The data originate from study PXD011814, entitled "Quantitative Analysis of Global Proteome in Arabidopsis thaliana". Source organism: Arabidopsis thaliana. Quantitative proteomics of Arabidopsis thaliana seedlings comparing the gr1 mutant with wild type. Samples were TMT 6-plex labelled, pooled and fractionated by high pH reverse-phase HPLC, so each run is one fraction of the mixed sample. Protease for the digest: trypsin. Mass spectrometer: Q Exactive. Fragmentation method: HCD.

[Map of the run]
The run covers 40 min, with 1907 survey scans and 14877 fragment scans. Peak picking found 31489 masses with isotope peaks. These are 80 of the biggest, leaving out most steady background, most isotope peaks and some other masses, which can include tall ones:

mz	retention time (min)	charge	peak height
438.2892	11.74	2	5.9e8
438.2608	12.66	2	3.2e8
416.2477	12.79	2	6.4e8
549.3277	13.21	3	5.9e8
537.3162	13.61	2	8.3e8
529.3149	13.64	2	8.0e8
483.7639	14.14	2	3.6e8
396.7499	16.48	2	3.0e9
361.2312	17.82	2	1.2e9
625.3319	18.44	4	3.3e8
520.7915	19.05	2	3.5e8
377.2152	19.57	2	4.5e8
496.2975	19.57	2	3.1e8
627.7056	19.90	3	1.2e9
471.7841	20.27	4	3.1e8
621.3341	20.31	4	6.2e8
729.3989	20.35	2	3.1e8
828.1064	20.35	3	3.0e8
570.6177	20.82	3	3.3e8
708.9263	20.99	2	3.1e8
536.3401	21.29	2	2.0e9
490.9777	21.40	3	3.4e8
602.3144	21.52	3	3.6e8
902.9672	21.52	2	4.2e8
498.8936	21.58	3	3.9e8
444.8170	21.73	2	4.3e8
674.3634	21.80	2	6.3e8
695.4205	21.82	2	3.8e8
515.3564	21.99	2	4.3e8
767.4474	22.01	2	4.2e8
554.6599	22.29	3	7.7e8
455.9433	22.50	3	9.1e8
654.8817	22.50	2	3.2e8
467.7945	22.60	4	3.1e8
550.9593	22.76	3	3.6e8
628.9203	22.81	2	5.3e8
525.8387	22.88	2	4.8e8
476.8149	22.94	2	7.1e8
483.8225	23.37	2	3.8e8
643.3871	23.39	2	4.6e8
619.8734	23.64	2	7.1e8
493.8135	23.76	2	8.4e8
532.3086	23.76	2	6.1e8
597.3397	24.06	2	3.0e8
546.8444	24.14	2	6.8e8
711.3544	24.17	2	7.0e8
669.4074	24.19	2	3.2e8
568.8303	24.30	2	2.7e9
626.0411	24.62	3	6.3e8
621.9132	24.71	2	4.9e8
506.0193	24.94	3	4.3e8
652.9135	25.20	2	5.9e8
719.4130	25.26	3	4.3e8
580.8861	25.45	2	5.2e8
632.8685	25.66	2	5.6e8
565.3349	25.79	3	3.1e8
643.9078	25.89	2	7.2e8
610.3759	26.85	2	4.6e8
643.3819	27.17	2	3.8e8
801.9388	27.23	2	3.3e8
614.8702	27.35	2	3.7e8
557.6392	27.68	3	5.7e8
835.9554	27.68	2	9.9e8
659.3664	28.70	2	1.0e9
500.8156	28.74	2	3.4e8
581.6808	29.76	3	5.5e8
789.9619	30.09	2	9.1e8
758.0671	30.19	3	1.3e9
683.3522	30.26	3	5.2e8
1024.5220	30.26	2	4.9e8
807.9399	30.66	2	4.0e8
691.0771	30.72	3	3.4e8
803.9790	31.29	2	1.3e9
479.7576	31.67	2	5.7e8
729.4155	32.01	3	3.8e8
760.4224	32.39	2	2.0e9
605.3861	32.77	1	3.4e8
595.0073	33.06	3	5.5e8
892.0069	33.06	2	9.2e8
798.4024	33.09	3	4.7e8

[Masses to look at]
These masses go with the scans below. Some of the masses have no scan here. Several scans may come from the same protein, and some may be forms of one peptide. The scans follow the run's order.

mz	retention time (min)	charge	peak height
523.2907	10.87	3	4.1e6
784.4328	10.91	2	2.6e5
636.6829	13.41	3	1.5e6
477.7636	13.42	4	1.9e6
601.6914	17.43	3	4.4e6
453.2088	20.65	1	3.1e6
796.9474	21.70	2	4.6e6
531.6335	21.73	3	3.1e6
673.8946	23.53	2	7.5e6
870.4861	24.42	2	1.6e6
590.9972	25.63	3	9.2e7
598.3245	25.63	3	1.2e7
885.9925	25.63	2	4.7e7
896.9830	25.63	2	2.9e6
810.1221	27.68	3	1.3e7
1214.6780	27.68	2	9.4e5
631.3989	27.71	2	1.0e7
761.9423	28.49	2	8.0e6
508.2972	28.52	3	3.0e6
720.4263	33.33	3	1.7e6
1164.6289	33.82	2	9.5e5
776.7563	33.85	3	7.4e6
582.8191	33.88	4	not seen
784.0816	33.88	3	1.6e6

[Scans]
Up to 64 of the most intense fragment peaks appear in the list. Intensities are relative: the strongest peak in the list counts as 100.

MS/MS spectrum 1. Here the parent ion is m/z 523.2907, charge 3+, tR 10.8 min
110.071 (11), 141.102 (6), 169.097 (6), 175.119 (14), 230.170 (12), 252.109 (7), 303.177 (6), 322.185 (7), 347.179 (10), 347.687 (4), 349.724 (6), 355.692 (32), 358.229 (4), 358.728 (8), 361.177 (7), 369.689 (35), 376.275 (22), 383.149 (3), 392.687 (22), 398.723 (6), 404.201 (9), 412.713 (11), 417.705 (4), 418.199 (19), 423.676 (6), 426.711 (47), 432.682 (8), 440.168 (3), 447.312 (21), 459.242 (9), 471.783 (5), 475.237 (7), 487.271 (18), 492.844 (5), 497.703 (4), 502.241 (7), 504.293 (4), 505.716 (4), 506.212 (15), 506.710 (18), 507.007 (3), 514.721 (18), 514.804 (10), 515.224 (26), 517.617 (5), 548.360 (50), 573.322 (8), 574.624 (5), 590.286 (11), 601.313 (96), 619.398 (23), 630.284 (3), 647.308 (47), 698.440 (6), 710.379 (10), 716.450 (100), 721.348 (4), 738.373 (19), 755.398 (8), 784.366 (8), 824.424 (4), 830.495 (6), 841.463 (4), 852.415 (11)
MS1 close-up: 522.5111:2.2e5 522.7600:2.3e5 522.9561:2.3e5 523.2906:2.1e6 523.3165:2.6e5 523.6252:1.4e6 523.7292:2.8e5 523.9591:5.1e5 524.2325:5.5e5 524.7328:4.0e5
Peaks accounted for: 376.275 -> y_1; 447.312 -> y_2; 548.360 -> y_3; 619.398 -> y_4; 716.450 -> y_5; 358.728 -> y_5^2; 830.495 -> y_6; 358.229 -> b_2; 487.271 -> b_3; 601.313 -> b_4; 738.373 -> b_5; 369.689 -> b_5^2; 852.415 -> b_6; 426.711 -> b_6^2; 475.237 -> b_7^2; 698.440 -> y_5-18; 349.724 -> y_5-18^2; 721.348 -> b_5-17; 361.177 -> b_5-17^2; 417.705 -> b_6-18^2; 418.199 -> b_6-17^2; 502.241 -> b_8-17^2; 573.322 -> a_4; 710.379 -> a_5; 824.424 -> a_6; 517.617 -> precursor-17^3; 141.102 -> internal-PA-28; 169.097 -> internal-PA; 252.109 -> internal-NH; 110.071 -> imm H; 230.170 -> whole tag
Possible sequences:
  [TMT6plex]-GAENHNPATAK[TMT6plex] 0.99
From: Protein RAE1 (RAE1, Q38942)

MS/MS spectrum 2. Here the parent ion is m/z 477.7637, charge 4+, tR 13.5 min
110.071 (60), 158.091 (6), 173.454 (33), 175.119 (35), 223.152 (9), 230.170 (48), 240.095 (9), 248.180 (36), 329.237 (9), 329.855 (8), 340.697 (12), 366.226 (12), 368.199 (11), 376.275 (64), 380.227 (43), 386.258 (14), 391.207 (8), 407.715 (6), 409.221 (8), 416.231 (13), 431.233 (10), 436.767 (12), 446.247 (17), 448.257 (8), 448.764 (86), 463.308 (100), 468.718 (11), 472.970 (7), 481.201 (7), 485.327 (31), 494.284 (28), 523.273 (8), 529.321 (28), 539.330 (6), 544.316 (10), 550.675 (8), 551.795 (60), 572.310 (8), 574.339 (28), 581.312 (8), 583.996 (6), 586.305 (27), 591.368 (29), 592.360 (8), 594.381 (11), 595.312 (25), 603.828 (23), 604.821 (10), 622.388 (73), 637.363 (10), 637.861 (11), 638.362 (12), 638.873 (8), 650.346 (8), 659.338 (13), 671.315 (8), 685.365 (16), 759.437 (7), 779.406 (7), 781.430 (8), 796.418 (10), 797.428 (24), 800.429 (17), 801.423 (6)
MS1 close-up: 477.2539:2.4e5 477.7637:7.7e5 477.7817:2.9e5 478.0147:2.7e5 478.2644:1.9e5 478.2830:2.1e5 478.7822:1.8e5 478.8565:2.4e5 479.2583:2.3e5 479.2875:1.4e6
Peaks accounted for: 376.275 -> y_1; 463.308 -> y_2; 591.368 -> y_3; 329.237 -> b_1; 386.258 -> b_2; 485.327 -> b_3; 622.388 -> b_4; 759.437 -> b_5; 380.227 -> b_5^2; 436.767 -> b_6^2; 494.284 -> b_7^2; 329.855 -> b_7^3; 551.795 -> b_8^2; 368.199 -> b_8^3; 595.312 -> b_9^2; 659.338 -> b_10^2; 223.152 -> y_2-18^2; 574.339 -> y_3-17; 586.305 -> b_9-18^2; 481.201 -> internal-HLDD; 110.071 -> imm H; 230.170 -> whole tag
Possible sequences:
  [TMT6plex]-VGVHHLDDSQQSK[TMT6plex] 0.99
From: Protein RAE1 (RAE1, Q38942)

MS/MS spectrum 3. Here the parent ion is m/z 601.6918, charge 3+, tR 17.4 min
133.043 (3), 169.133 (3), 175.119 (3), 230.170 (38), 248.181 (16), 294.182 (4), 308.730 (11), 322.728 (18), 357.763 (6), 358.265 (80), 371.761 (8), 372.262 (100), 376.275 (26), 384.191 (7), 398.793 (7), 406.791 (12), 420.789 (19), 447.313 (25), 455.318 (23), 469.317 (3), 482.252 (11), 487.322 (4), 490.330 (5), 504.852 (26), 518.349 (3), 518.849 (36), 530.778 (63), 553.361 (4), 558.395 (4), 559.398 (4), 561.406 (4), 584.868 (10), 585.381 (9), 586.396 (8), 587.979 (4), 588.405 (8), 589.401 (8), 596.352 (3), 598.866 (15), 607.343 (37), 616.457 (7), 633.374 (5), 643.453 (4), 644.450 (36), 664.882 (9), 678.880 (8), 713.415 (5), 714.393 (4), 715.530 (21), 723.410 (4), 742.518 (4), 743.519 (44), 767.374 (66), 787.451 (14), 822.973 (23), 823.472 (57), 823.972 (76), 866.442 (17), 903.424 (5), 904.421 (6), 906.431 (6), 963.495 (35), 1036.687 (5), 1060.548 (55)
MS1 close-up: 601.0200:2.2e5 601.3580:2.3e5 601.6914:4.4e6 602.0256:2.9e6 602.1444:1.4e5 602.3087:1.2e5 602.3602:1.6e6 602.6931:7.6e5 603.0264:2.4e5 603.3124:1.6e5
Peaks accounted for: 376.275 -> y_1; 447.313 -> y_2; 607.343 -> y_3; 767.374 -> y_4; 384.191 -> y_4^2; 866.442 -> y_5; 963.495 -> y_6; 482.252 -> y_6^2; 1060.548 -> y_7; 530.778 -> y_7^2; 644.450 -> b_2; 322.728 -> b_2^2; 743.519 -> b_3; 372.262 -> b_3^2; 420.789 -> b_4^2; 469.317 -> b_5^2; 1036.687 -> b_6; 518.849 -> b_6^2; 598.866 -> b_7^2; 678.880 -> b_8^2; 714.393 -> b_9^2; 358.265 -> y_1-18; 616.457 -> a_2; 715.530 -> a_3; 294.182 -> internal-VPP; 133.043 -> imm C(cam); 230.170 -> whole tag
Possible sequences:
  [TMT6plex]-GK[TMT6plex]VPPVC[Carbamidomethyl]C[Carbamidomethyl]AK[TMT6plex] 0.99
From: hypothetical protein (AT9943_LOCUS8791, A0A7G2EE50)

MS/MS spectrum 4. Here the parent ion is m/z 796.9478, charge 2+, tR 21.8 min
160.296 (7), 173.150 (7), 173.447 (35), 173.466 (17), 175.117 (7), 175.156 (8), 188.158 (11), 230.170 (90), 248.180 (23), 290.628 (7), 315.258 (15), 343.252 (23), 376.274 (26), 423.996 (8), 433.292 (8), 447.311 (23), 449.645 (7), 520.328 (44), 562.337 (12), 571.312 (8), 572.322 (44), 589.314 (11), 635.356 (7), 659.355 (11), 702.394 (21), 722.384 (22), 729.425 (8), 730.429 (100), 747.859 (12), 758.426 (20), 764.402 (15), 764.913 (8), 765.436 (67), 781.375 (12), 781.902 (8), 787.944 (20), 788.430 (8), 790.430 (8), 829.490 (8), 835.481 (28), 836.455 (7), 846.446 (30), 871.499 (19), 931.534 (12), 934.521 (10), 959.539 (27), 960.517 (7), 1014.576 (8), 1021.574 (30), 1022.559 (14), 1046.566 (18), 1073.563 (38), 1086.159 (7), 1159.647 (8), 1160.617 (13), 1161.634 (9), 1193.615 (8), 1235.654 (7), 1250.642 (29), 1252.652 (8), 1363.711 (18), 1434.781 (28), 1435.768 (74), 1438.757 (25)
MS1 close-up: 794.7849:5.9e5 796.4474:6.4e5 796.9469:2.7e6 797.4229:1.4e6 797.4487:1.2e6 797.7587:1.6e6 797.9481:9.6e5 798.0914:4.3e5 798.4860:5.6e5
Peaks accounted for: 376.274 -> y_1; 433.292 -> y_2; 520.328 -> y_3; 635.356 -> y_4; 722.384 -> y_5; 835.481 -> y_6; 1021.574 -> y_8; 1193.615 -> y_10; 1250.642 -> y_11; 343.252 -> b_1; 572.322 -> b_4; 659.355 -> b_5; 758.426 -> b_6; 871.499 -> b_7; 1073.563 -> b_9; 1160.617 -> b_10; 315.258 -> a_1; 730.429 -> a_6; 787.944 -> precursor-18^2; 788.430 -> precursor-17^2; 230.170 -> whole tag
Possible sequences:
  [TMT6plex]-IGGDSVISDSGK[TMT6plex] 0.99
From: 6-phosphofructo-2-kinase/fructose-2,6-bisphosphatase (FKFBP, Q9MB58)

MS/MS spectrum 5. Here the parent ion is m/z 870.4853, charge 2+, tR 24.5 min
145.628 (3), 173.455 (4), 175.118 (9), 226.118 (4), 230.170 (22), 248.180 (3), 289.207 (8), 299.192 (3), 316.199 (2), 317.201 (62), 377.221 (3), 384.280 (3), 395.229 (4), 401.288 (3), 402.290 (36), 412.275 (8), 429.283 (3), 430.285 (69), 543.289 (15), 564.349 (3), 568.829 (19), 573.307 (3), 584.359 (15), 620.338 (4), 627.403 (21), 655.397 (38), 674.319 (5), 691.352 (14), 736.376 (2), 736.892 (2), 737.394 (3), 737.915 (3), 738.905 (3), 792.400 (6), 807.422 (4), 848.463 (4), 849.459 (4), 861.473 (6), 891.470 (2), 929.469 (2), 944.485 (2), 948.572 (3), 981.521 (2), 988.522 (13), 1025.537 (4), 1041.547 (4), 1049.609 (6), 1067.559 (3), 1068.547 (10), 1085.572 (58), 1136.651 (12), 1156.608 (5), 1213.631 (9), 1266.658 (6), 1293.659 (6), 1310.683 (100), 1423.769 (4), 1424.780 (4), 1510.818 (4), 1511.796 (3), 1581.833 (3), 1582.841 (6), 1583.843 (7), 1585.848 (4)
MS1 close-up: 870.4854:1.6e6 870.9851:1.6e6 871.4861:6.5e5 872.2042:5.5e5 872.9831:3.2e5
Peaks accounted for: 175.118 -> y_1; 691.352 -> y_7; 792.400 -> y_8; 891.470 -> y_9; 988.522 -> y_10; 1085.572 -> y_11; 543.289 -> y_11^2; 1156.608 -> y_12; 1213.631 -> y_13; 1310.683 -> y_14; 1423.769 -> y_15; 317.201 -> b_1; 430.285 -> b_2; 584.359 -> b_4; 655.397 -> b_5; 948.572 -> b_8; 1049.609 -> b_9; 674.319 -> y_7-17; 1067.559 -> y_11-18; 1068.547 -> y_11-17; 1293.659 -> y_14-17; 412.275 -> b_2-18; 289.207 -> a_1; 402.290 -> a_2; 627.403 -> a_5; 861.473 -> precursor-18^2; 226.118 -> internal-PGA; 395.229 -> internal-PPVT; 230.170 -> whole tag; 1424.780 -> y_15 iso1
Possible sequences:
  [TMT6plex]-SIPGAPPVTPAGSFGR 0.99
From: NPL4-like protein 2 (At2g47970, O82264)

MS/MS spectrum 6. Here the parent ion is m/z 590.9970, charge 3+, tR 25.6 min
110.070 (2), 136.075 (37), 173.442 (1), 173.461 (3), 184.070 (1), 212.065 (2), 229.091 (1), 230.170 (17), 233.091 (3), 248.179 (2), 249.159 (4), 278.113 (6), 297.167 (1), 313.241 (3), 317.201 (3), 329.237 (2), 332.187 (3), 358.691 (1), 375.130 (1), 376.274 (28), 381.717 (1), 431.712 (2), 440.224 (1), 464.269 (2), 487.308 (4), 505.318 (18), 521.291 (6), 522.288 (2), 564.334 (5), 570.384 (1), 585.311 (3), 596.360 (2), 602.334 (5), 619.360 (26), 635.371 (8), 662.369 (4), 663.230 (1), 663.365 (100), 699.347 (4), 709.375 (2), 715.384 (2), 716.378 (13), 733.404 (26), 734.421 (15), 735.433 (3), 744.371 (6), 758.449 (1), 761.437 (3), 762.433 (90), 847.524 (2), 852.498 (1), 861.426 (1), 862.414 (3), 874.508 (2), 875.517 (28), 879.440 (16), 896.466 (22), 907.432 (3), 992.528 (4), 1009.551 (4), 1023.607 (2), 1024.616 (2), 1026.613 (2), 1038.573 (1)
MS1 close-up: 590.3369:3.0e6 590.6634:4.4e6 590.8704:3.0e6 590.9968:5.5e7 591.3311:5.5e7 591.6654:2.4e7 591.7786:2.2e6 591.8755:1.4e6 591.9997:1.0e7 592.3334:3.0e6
Peaks accounted for: 376.274 -> y_1; 505.318 -> y_2; 619.360 -> y_3; 733.404 -> y_4; 896.466 -> y_5; 1009.551 -> y_6; 317.201 -> b_1; 464.269 -> b_2; 521.291 -> b_3; 663.365 -> b_5; 762.433 -> b_6; 875.517 -> b_7; 1038.573 -> b_8; 487.308 -> y_2-18; 602.334 -> y_3-17; 716.378 -> y_4-17; 358.691 -> y_4-17^2; 879.440 -> y_5-17; 440.224 -> y_5-17^2; 992.528 -> y_6-17; 635.371 -> a_5; 847.524 -> a_7; 229.091 -> internal-NN; 278.113 -> internal-YN; 136.075 -> imm Y; 230.170 -> whole tag
Possible sequences:
  [TMT6plex]-SFGAAVIYNNEK[TMT6plex] 0.99
From: Aquaporin PIP2-7 (PIP2-7, P93004) (or a close relative)

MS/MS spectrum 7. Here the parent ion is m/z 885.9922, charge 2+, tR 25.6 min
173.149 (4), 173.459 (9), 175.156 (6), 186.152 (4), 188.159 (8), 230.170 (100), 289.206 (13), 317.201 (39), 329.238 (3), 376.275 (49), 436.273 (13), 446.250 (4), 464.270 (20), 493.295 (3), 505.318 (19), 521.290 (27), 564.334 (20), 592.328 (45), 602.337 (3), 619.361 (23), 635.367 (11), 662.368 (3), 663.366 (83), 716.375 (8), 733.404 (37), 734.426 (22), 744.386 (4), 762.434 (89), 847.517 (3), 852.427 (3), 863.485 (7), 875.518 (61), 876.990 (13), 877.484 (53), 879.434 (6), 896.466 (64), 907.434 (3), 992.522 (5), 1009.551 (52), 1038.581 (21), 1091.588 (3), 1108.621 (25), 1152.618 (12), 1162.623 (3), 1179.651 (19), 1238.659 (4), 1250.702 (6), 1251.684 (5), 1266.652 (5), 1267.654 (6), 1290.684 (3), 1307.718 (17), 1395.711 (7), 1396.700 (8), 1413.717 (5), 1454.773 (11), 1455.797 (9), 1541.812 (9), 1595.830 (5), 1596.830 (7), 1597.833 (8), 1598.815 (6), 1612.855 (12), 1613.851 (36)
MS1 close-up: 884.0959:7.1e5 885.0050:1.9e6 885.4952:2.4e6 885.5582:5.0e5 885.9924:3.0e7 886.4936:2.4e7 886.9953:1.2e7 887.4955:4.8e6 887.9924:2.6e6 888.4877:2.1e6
Same neutral mass as scan 6, in a different charge state and at about the same time. Recurring here: scan 6's b_7, b_8, y_1, y_2, y_3, y_4, y_5 and y_6.
Peaks accounted for: 376.275 -> y_1; 505.318 -> y_2; 619.361 -> y_3; 733.404 -> y_4; 896.466 -> y_5; 1009.551 -> y_6; 1108.621 -> y_7; 1179.651 -> y_8; 1250.702 -> y_9; 1307.718 -> y_10; 1454.773 -> y_11; 317.201 -> b_1; 464.270 -> b_2; 521.290 -> b_3; 592.328 -> b_4; 663.366 -> b_5; 762.434 -> b_6; 875.518 -> b_7; 1038.581 -> b_8; 1152.618 -> b_9; 1395.711 -> b_11; 602.337 -> y_3-17; 716.375 -> y_4-17; 879.434 -> y_5-17; 992.522 -> y_6-17; 1091.588 -> y_7-17; 1162.623 -> y_8-17; 1290.684 -> y_10-17; 289.206 -> a_1; 436.273 -> a_2; 493.295 -> a_3; 564.334 -> a_4; 635.367 -> a_5; 876.990 -> precursor-18^2; 877.484 -> precursor-17^2; 230.170 -> whole tag
Possible sequences:
  [TMT6plex]-SFGAAVIYNNEK[TMT6plex] 0.99
From: Aquaporin PIP2-7 (PIP2-7, P93004) (or a close relative)

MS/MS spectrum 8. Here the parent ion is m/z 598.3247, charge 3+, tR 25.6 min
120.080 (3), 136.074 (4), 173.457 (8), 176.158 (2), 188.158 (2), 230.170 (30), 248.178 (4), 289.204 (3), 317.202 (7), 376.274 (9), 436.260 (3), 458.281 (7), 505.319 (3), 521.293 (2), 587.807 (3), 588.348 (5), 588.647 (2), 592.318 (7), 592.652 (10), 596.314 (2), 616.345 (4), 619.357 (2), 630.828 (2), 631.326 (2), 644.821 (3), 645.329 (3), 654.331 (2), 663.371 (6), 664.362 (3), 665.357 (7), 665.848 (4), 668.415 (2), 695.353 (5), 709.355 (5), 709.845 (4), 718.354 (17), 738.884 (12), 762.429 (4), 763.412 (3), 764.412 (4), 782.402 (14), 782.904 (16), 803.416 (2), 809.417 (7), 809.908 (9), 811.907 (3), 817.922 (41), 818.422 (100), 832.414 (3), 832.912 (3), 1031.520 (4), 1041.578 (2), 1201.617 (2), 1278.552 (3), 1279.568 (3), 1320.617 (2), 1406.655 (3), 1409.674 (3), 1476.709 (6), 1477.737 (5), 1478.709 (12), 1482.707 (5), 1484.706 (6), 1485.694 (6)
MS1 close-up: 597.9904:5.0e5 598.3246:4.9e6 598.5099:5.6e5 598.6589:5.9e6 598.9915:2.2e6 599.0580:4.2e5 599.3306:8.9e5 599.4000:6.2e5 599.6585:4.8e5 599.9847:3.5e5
Peaks accounted for: -
Possible sequences: not identified

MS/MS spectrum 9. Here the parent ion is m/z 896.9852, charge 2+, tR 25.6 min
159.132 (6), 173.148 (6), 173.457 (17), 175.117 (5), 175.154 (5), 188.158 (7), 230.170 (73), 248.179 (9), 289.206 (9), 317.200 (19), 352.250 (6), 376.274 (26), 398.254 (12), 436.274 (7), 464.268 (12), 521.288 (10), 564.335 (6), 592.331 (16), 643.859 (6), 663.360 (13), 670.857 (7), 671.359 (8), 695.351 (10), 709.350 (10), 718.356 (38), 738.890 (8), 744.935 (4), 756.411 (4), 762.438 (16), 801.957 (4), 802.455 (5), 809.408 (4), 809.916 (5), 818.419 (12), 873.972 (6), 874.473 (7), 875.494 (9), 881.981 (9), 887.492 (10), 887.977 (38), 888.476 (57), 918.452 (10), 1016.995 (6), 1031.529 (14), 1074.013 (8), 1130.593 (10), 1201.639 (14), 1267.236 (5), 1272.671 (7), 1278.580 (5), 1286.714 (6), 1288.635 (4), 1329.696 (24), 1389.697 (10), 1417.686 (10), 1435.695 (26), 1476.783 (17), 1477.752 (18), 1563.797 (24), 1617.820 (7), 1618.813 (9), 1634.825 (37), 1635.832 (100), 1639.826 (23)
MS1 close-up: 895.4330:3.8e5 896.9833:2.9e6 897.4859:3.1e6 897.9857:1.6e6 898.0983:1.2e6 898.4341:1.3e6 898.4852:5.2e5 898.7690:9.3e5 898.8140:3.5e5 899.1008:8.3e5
Relative to scan 7, the neutral mass is about 21.99 Da heavier. Shared peaks include scan 7's b_1, b_2, b_3, b_4, b_5, b_6 and y_1. Moved by the same mass: scan 7's b_11 to 1417.686, y_5 to 918.452, y_6 to 1031.529, y_7 to 1130.593, y_8 to 1201.639.
Peaks accounted for: 376.274 -> y_1; 918.452 -> y_5; 1031.529 -> y_6; 1130.593 -> y_7; 1201.639 -> y_8; 1272.671 -> y_9; 1329.696 -> y_10; 1476.783 -> y_11; 738.890 -> y_11^2; 317.200 -> b_1; 464.268 -> b_2; 521.288 -> b_3; 592.331 -> b_4; 663.360 -> b_5; 762.438 -> b_6; 1417.686 -> b_11; 289.206 -> a_1; 436.274 -> a_2; 564.335 -> a_4; 1389.697 -> a_11; 887.977 -> precursor-18^2; 888.476 -> precursor-17^2; 230.170 -> whole tag
Possible sequences:
  [TMT6plex]-SFGAAVIYNNEK[TMT6plex] + a sodium ion in place of a proton (+21.982 Da) (site open) 0.90
From: Aquaporin PIP2-7 (PIP2-7, P93004) (or a close relative)

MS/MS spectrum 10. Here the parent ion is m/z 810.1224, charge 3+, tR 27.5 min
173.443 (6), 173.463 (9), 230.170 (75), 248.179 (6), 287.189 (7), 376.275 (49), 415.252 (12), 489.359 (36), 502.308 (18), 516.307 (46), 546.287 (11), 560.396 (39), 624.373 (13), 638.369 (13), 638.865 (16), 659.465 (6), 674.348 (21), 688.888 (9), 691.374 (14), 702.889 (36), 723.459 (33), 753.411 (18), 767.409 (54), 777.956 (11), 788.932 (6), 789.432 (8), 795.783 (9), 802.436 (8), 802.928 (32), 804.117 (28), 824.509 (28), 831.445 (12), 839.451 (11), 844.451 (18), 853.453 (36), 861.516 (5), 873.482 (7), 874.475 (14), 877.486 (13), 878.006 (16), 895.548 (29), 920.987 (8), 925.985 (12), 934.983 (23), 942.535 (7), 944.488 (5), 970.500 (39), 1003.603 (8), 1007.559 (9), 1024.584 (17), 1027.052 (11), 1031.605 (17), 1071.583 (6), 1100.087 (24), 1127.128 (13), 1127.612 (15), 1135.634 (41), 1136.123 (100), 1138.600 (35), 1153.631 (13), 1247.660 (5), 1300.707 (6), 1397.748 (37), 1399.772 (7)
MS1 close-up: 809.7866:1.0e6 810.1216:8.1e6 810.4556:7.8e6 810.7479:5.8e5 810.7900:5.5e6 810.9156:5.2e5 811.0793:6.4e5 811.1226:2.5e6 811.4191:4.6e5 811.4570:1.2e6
Peaks accounted for: 376.275 -> y_1; 489.359 -> y_2; 560.396 -> y_3; 723.459 -> y_4; 824.509 -> y_5; 895.548 -> y_6; 1024.584 -> y_7; 1153.631 -> y_8; 1300.707 -> y_9; 1397.748 -> y_10; 878.006 -> y_11^2; 1007.559 -> y_13^2; 1071.583 -> y_14^2; 287.189 -> b_1; 415.252 -> b_2; 546.287 -> b_3; 674.348 -> b_4; 1031.605 -> b_5; 516.307 -> b_5^2; 638.369 -> b_7^2; 702.889 -> b_8^2; 767.409 -> b_9^2; 802.928 -> b_10^2; 853.453 -> b_11^2; 934.983 -> b_12^2; 970.500 -> b_13^2; 1027.052 -> b_14^2; 844.451 -> b_11-18^2; 925.985 -> b_12-18^2; 804.117 -> precursor-18^3; 230.170 -> whole tag
Possible sequences:
  [TMT6plex]-GQMQK[TMT6plex]PFEEATYALK[TMT6plex] 0.99
From: Peptidyl-prolyl cis-trans isomerase Pin1 (PIN1, Q9SL42)

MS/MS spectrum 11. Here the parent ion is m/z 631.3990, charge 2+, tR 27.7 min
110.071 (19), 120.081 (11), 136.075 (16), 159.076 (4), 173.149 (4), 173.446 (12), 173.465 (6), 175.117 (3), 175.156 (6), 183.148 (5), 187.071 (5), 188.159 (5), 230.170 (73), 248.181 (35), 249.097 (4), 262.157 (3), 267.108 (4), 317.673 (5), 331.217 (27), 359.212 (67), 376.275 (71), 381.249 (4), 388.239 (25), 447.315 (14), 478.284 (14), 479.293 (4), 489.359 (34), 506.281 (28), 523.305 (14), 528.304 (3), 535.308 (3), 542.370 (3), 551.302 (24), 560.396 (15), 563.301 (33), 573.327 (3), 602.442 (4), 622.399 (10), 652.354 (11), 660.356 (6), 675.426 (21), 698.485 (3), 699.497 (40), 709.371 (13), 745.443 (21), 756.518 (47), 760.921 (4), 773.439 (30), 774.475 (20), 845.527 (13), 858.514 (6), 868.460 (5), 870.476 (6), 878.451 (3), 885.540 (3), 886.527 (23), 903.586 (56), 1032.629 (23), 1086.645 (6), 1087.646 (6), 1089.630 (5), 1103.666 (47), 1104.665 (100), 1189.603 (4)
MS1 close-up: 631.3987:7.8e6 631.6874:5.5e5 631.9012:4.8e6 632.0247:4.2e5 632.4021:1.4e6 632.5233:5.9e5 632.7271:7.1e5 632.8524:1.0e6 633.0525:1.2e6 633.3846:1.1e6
Peaks accounted for: 376.275 -> y_1; 489.359 -> y_2; 602.442 -> y_3; 699.497 -> y_4; 756.518 -> y_5; 903.586 -> y_6; 359.212 -> b_1; 506.281 -> b_2; 563.301 -> b_3; 660.356 -> b_4; 773.439 -> b_5; 886.527 -> b_6; 331.217 -> a_1; 478.284 -> a_2; 535.308 -> a_3; 745.443 -> a_5; 622.399 -> precursor-18^2; 381.249 -> internal-GPIL; 120.081 -> imm F; 230.170 -> whole tag
Possible sequences:
  [TMT6plex]-EFGPILK[TMT6plex] 0.99
From: hypothetical protein (AT9943_LOCUS8791, A0A7G2EE50) (or a close relative)

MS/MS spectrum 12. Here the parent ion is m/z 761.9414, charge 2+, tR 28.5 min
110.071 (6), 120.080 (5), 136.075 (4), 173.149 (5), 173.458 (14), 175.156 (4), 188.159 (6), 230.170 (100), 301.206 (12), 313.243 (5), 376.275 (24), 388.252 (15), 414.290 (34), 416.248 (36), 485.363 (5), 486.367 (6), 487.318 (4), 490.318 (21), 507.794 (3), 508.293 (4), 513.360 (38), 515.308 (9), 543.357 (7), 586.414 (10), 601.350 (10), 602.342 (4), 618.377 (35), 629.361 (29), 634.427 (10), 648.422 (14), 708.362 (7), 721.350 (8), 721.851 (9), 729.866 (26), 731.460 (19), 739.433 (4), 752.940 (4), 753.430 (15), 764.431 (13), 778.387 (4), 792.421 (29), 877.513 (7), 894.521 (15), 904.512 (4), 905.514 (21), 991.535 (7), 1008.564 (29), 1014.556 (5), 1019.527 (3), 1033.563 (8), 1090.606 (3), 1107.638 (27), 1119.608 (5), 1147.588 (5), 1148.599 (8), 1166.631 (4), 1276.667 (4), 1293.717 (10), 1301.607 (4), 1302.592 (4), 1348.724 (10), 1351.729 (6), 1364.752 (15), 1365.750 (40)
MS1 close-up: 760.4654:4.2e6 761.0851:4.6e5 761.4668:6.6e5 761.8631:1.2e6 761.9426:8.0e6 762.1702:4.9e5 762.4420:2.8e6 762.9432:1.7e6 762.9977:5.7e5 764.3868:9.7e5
Peaks accounted for: 376.275 -> y_1; 490.318 -> y_2; 618.377 -> y_3; 731.460 -> y_4; 894.521 -> y_5; 1008.564 -> y_6; 1107.638 -> y_7; 416.248 -> b_1; 629.361 -> b_3; 792.421 -> b_4; 905.514 -> b_5; 1033.563 -> b_6; 601.350 -> y_3-17; 991.535 -> y_6-17; 1090.606 -> y_7-17; 388.252 -> a_1; 487.318 -> a_2; 764.431 -> a_4; 877.513 -> a_5; 752.940 -> precursor-18^2; 753.430 -> precursor-17^2; 136.075 -> imm Y; 230.170 -> whole tag
Possible sequences:
  [TMT6plex]-WVNYIQNK[TMT6plex] 0.99
From: Nucleic acid-binding, OB-fold-like protein (At2g40660, Q93VB0)

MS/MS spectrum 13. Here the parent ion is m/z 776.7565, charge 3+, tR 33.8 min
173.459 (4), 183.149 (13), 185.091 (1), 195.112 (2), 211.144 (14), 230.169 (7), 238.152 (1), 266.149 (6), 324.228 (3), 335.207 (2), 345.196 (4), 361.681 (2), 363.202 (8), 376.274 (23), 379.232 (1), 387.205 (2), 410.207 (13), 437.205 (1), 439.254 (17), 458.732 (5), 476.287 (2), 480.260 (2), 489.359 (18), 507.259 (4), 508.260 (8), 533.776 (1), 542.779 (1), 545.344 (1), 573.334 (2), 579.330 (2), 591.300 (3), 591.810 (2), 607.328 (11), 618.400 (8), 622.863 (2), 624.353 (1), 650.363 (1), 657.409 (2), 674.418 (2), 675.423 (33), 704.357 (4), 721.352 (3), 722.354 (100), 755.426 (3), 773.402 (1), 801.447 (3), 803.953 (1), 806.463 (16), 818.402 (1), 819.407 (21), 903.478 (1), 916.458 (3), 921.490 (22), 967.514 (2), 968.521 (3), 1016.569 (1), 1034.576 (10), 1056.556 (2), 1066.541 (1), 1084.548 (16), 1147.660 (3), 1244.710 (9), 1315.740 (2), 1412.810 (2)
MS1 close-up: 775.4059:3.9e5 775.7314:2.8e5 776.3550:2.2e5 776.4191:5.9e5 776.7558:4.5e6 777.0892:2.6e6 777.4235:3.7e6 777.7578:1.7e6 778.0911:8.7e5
Peaks accounted for: 376.274 -> y_1; 489.359 -> y_2; 618.400 -> y_3; 675.423 -> y_4; 806.463 -> y_5; 921.490 -> y_6; 1034.576 -> y_7; 1147.660 -> y_8; 1244.710 -> y_9; 622.863 -> y_9^2; 1315.740 -> y_10; 1412.810 -> y_11; 755.426 -> y_12^2; 803.953 -> y_13^2; 345.196 -> b_1; 508.260 -> b_2; 607.328 -> b_3; 722.354 -> b_4; 819.407 -> b_5; 916.458 -> b_6; 1084.548 -> b_8; 657.409 -> y_4-18; 903.478 -> y_6-18; 1016.569 -> y_7-18; 1066.541 -> b_8-18; 480.260 -> a_2; 579.330 -> a_3; 1056.556 -> a_8; 183.149 -> internal-PL-28; 195.112 -> internal-PP; 211.144 -> internal-PL; 266.149 -> internal-PPA; 324.228 -> internal-PLL; 363.202 -> internal-PPPA; 379.232 -> internal-PAPL; 439.254 -> internal-PLLD; 476.287 -> internal-PPAPL; 573.334 -> internal-PPPAPL; 230.169 -> whole tag
Possible sequences:
  [TMT6plex]-DYVDPPPAPLLDMGELK[TMT6plex] 0.99
From: Aquaporin PIP2-7 (PIP2-7, P93004)

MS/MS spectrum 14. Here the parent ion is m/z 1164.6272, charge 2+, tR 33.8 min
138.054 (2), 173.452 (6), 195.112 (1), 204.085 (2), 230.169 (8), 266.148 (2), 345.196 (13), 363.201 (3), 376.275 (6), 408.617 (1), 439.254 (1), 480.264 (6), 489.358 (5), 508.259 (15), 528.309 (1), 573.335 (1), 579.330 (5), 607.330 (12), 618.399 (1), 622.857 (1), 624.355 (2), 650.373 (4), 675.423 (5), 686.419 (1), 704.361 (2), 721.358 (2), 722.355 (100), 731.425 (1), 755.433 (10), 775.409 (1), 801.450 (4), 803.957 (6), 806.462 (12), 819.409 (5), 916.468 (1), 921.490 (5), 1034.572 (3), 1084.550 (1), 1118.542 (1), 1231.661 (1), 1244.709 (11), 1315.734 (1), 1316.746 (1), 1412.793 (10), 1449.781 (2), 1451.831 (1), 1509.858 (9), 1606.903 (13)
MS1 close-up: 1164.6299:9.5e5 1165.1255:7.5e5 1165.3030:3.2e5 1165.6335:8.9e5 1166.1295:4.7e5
Same neutral mass as scan 13, at another charge and at about the same time. Shared peaks include that scan's y_6, y_7, y_9, y_9^2, y_10, y_11, y_12^2 and y_13^2.
Peaks accounted for: 376.275 -> y_1; 489.358 -> y_2; 618.399 -> y_3; 675.423 -> y_4; 806.462 -> y_5; 921.490 -> y_6; 1034.572 -> y_7; 1244.709 -> y_9; 622.857 -> y_9^2; 1315.734 -> y_10; 1412.793 -> y_11; 1509.858 -> y_12; 755.433 -> y_12^2; 1606.903 -> y_13; 803.957 -> y_13^2; 345.196 -> b_1; 508.259 -> b_2; 607.330 -> b_3; 722.355 -> b_4; 819.409 -> b_5; 916.468 -> b_6; 1084.550 -> b_8; 480.264 -> a_2; 579.330 -> a_3; 195.112 -> internal-PP; 266.148 -> internal-PPA; 363.201 -> internal-PPPA; 439.254 -> internal-PLLD; 573.335 -> internal-PPPAPL; 230.169 -> whole tag; 1316.746 -> y_10 iso1
Possible sequences:
  [TMT6plex]-DYVDPPPAPLLDMGELK[TMT6plex] 0.99
From: Aquaporin PIP2-7 (PIP2-7, P93004)

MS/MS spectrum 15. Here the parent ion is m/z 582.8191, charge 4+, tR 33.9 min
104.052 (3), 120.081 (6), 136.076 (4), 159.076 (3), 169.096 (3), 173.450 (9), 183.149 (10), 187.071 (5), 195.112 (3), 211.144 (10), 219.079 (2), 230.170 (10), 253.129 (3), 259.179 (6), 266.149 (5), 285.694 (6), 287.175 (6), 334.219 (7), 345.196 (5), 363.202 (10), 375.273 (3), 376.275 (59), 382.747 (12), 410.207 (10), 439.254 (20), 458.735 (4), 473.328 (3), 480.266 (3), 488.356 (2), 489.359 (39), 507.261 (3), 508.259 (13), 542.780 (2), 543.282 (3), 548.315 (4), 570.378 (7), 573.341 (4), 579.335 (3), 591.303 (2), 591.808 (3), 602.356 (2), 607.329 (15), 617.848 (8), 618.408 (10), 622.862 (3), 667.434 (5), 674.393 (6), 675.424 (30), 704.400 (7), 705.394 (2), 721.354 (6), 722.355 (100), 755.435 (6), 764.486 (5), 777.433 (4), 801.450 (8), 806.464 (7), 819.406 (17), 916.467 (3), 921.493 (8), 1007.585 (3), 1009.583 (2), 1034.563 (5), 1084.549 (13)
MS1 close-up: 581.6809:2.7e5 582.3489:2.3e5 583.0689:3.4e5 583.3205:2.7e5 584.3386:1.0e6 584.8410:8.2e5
Same neutral mass as scan 13, in a different charge state and at about the same time. Recurring here: that scan's y_2, y_3, y_4, y_5, y_6, y_7, y_9^2 and y_12^2.
Peaks accounted for: 376.275 -> y_1; 489.359 -> y_2; 618.408 -> y_3; 675.424 -> y_4; 806.464 -> y_5; 921.493 -> y_6; 1034.563 -> y_7; 622.862 -> y_9^2; 755.435 -> y_12^2; 345.196 -> b_1; 508.259 -> b_2; 607.329 -> b_3; 722.355 -> b_4; 819.406 -> b_5; 916.467 -> b_6; 1084.549 -> b_8; 480.266 -> a_2; 579.335 -> a_3; 159.076 -> internal-GE-28; 169.096 -> internal-PA; 183.149 -> internal-PL-28; 187.071 -> internal-GE; 195.112 -> internal-PP; 211.144 -> internal-PL; 266.149 -> internal-PPA; 363.202 -> internal-PPPA; 439.254 -> internal-PLLD; 573.341 -> internal-PPPAPL; 104.052 -> imm M; 136.076 -> imm Y; 230.170 -> whole tag
Possible sequences:
  [TMT6plex]-DYVDPPPAPLLDMGELK[TMT6plex] 0.99
From: Aquaporin PIP2-7 (PIP2-7, P93004)

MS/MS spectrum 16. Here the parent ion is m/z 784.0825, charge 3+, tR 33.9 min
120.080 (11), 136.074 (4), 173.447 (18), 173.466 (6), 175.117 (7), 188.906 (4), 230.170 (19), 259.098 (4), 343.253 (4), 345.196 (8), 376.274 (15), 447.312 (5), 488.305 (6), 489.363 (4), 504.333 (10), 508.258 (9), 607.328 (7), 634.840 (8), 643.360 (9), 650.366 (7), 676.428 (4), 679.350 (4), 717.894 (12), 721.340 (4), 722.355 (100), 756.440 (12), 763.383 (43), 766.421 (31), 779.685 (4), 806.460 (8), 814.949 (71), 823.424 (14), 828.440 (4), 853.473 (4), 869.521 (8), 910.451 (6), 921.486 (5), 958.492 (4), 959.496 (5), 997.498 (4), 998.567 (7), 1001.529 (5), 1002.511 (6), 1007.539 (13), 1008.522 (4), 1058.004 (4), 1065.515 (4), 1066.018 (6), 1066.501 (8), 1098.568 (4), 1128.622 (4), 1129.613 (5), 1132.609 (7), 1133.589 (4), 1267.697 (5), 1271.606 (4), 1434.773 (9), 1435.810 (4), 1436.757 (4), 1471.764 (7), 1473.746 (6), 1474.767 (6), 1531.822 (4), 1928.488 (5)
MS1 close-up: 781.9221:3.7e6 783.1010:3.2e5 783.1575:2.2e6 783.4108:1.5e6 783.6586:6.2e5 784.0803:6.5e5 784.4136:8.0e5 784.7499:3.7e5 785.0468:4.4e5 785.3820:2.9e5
Against scan 13, this peptide measures about 21.98 Da heavier. Recurring here: that scan's b_1, b_2, b_3, b_4, y_1, y_2 and y_5. Moved by the same mass, divided by the ion's charge: that scan's y_11 to 1434.773, y_12^2 to 766.421, y_13^2 to 814.949.
Peaks accounted for: 376.274 -> y_1; 489.363 -> y_2; 806.460 -> y_5; 1434.773 -> y_11; 717.894 -> y_11^2; 1531.822 -> y_12; 766.421 -> y_12^2; 814.949 -> y_13^2; 345.196 -> b_1; 508.258 -> b_2; 607.328 -> b_3; 722.355 -> b_4; 136.074 -> imm Y; 230.170 -> whole tag
Possible sequences:
  [TMT6plex]-DYVDPPPAPLLDMGELK[TMT6plex] and a sodium ion in place of a proton (+21.982 Da), position not fixed by the fragments 0.90
From: Aquaporin PIP2-7 (PIP2-7, P93004)

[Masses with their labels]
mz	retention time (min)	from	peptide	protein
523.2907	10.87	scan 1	[TMT6plex]-GAENHNPATAK[TMT6plex]	RAE1
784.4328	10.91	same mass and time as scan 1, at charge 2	[TMT6plex]-GAENHNPATAK[TMT6plex]	RAE1
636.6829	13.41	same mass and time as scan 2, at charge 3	[TMT6plex]-VGVHHLDDSQQSK[TMT6plex]	RAE1
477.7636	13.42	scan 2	[TMT6plex]-VGVHHLDDSQQSK[TMT6plex]	RAE1
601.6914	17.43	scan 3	[TMT6plex]-GK[TMT6plex]VPPVC[Carbamidomethyl]C[Carbamidomethyl]AK[TMT6plex]	hypothetical protein (A0A7G2EE50)
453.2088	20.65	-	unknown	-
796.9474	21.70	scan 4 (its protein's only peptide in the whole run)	[TMT6plex]-IGGDSVISDSGK[TMT6plex]	FKFBP (rests on one peptide)
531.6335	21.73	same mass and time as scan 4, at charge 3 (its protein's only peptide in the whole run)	[TMT6plex]-IGGDSVISDSGK[TMT6plex]	FKFBP (rests on one peptide)
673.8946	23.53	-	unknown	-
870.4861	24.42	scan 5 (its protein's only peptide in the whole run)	[TMT6plex]-SIPGAPPVTPAGSFGR	At2g47970 (rests on one peptide)
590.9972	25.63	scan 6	[TMT6plex]-SFGAAVIYNNEK[TMT6plex]	PIP2-7 (or a close relative)
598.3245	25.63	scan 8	unknown	-
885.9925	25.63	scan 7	[TMT6plex]-SFGAAVIYNNEK[TMT6plex]	PIP2-7 (or a close relative)
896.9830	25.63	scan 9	[TMT6plex]-SFGAAVIYNNEK[TMT6plex], carrying a sodium ion in place of a proton (+21.982 Da) at an undetermined site	PIP2-7 (or a close relative)
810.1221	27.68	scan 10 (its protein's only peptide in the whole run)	[TMT6plex]-GQMQK[TMT6plex]PFEEATYALK[TMT6plex]	PIN1 (rests on one peptide)
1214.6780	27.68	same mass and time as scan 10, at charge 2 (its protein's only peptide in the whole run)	[TMT6plex]-GQMQK[TMT6plex]PFEEATYALK[TMT6plex]	PIN1 (rests on one peptide)
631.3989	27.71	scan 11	[TMT6plex]-EFGPILK[TMT6plex]	hypothetical protein (A0A7G2EE50) (or a close relative)
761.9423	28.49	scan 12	[TMT6plex]-WVNYIQNK[TMT6plex]	Nucleic acid-binding, OB-fold-like protein (Q93VB0)
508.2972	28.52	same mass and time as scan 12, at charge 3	[TMT6plex]-WVNYIQNK[TMT6plex]	Nucleic acid-binding, OB-fold-like protein (Q93VB0)
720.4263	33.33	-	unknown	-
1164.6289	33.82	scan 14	[TMT6plex]-DYVDPPPAPLLDMGELK[TMT6plex]	PIP2-7
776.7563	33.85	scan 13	[TMT6plex]-DYVDPPPAPLLDMGELK[TMT6plex]	PIP2-7
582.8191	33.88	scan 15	[TMT6plex]-DYVDPPPAPLLDMGELK[TMT6plex]	PIP2-7
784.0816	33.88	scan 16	[TMT6plex]-DYVDPPPAPLLDMGELK[TMT6plex] + a sodium ion in place of a proton (+21.982 Da) (site open)	PIP2-7

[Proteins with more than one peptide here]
- Scans 1 and 2: 2 peptides of Protein RAE1 (RAE1, Q38942). These scans cover residues 221-233 and 314-324 of its 349 residues.
- Scans 3 and 11: 2 peptides of hypothetical protein (AT9943_LOCUS8791, A0A7G2EE50). These scans cover residues 144-150 and 473-482 of its 537 residues. 1 of the peptides could also come from a close relative.
- Scans 6, 7, 9, 13, 14, 15 and 16: 2 peptides of Aquaporin PIP2-7 (PIP2-7, P93004). These scans cover residues 16-32 and 225-236 of its 280 residues. 1 of the peptides could also come from a close relative.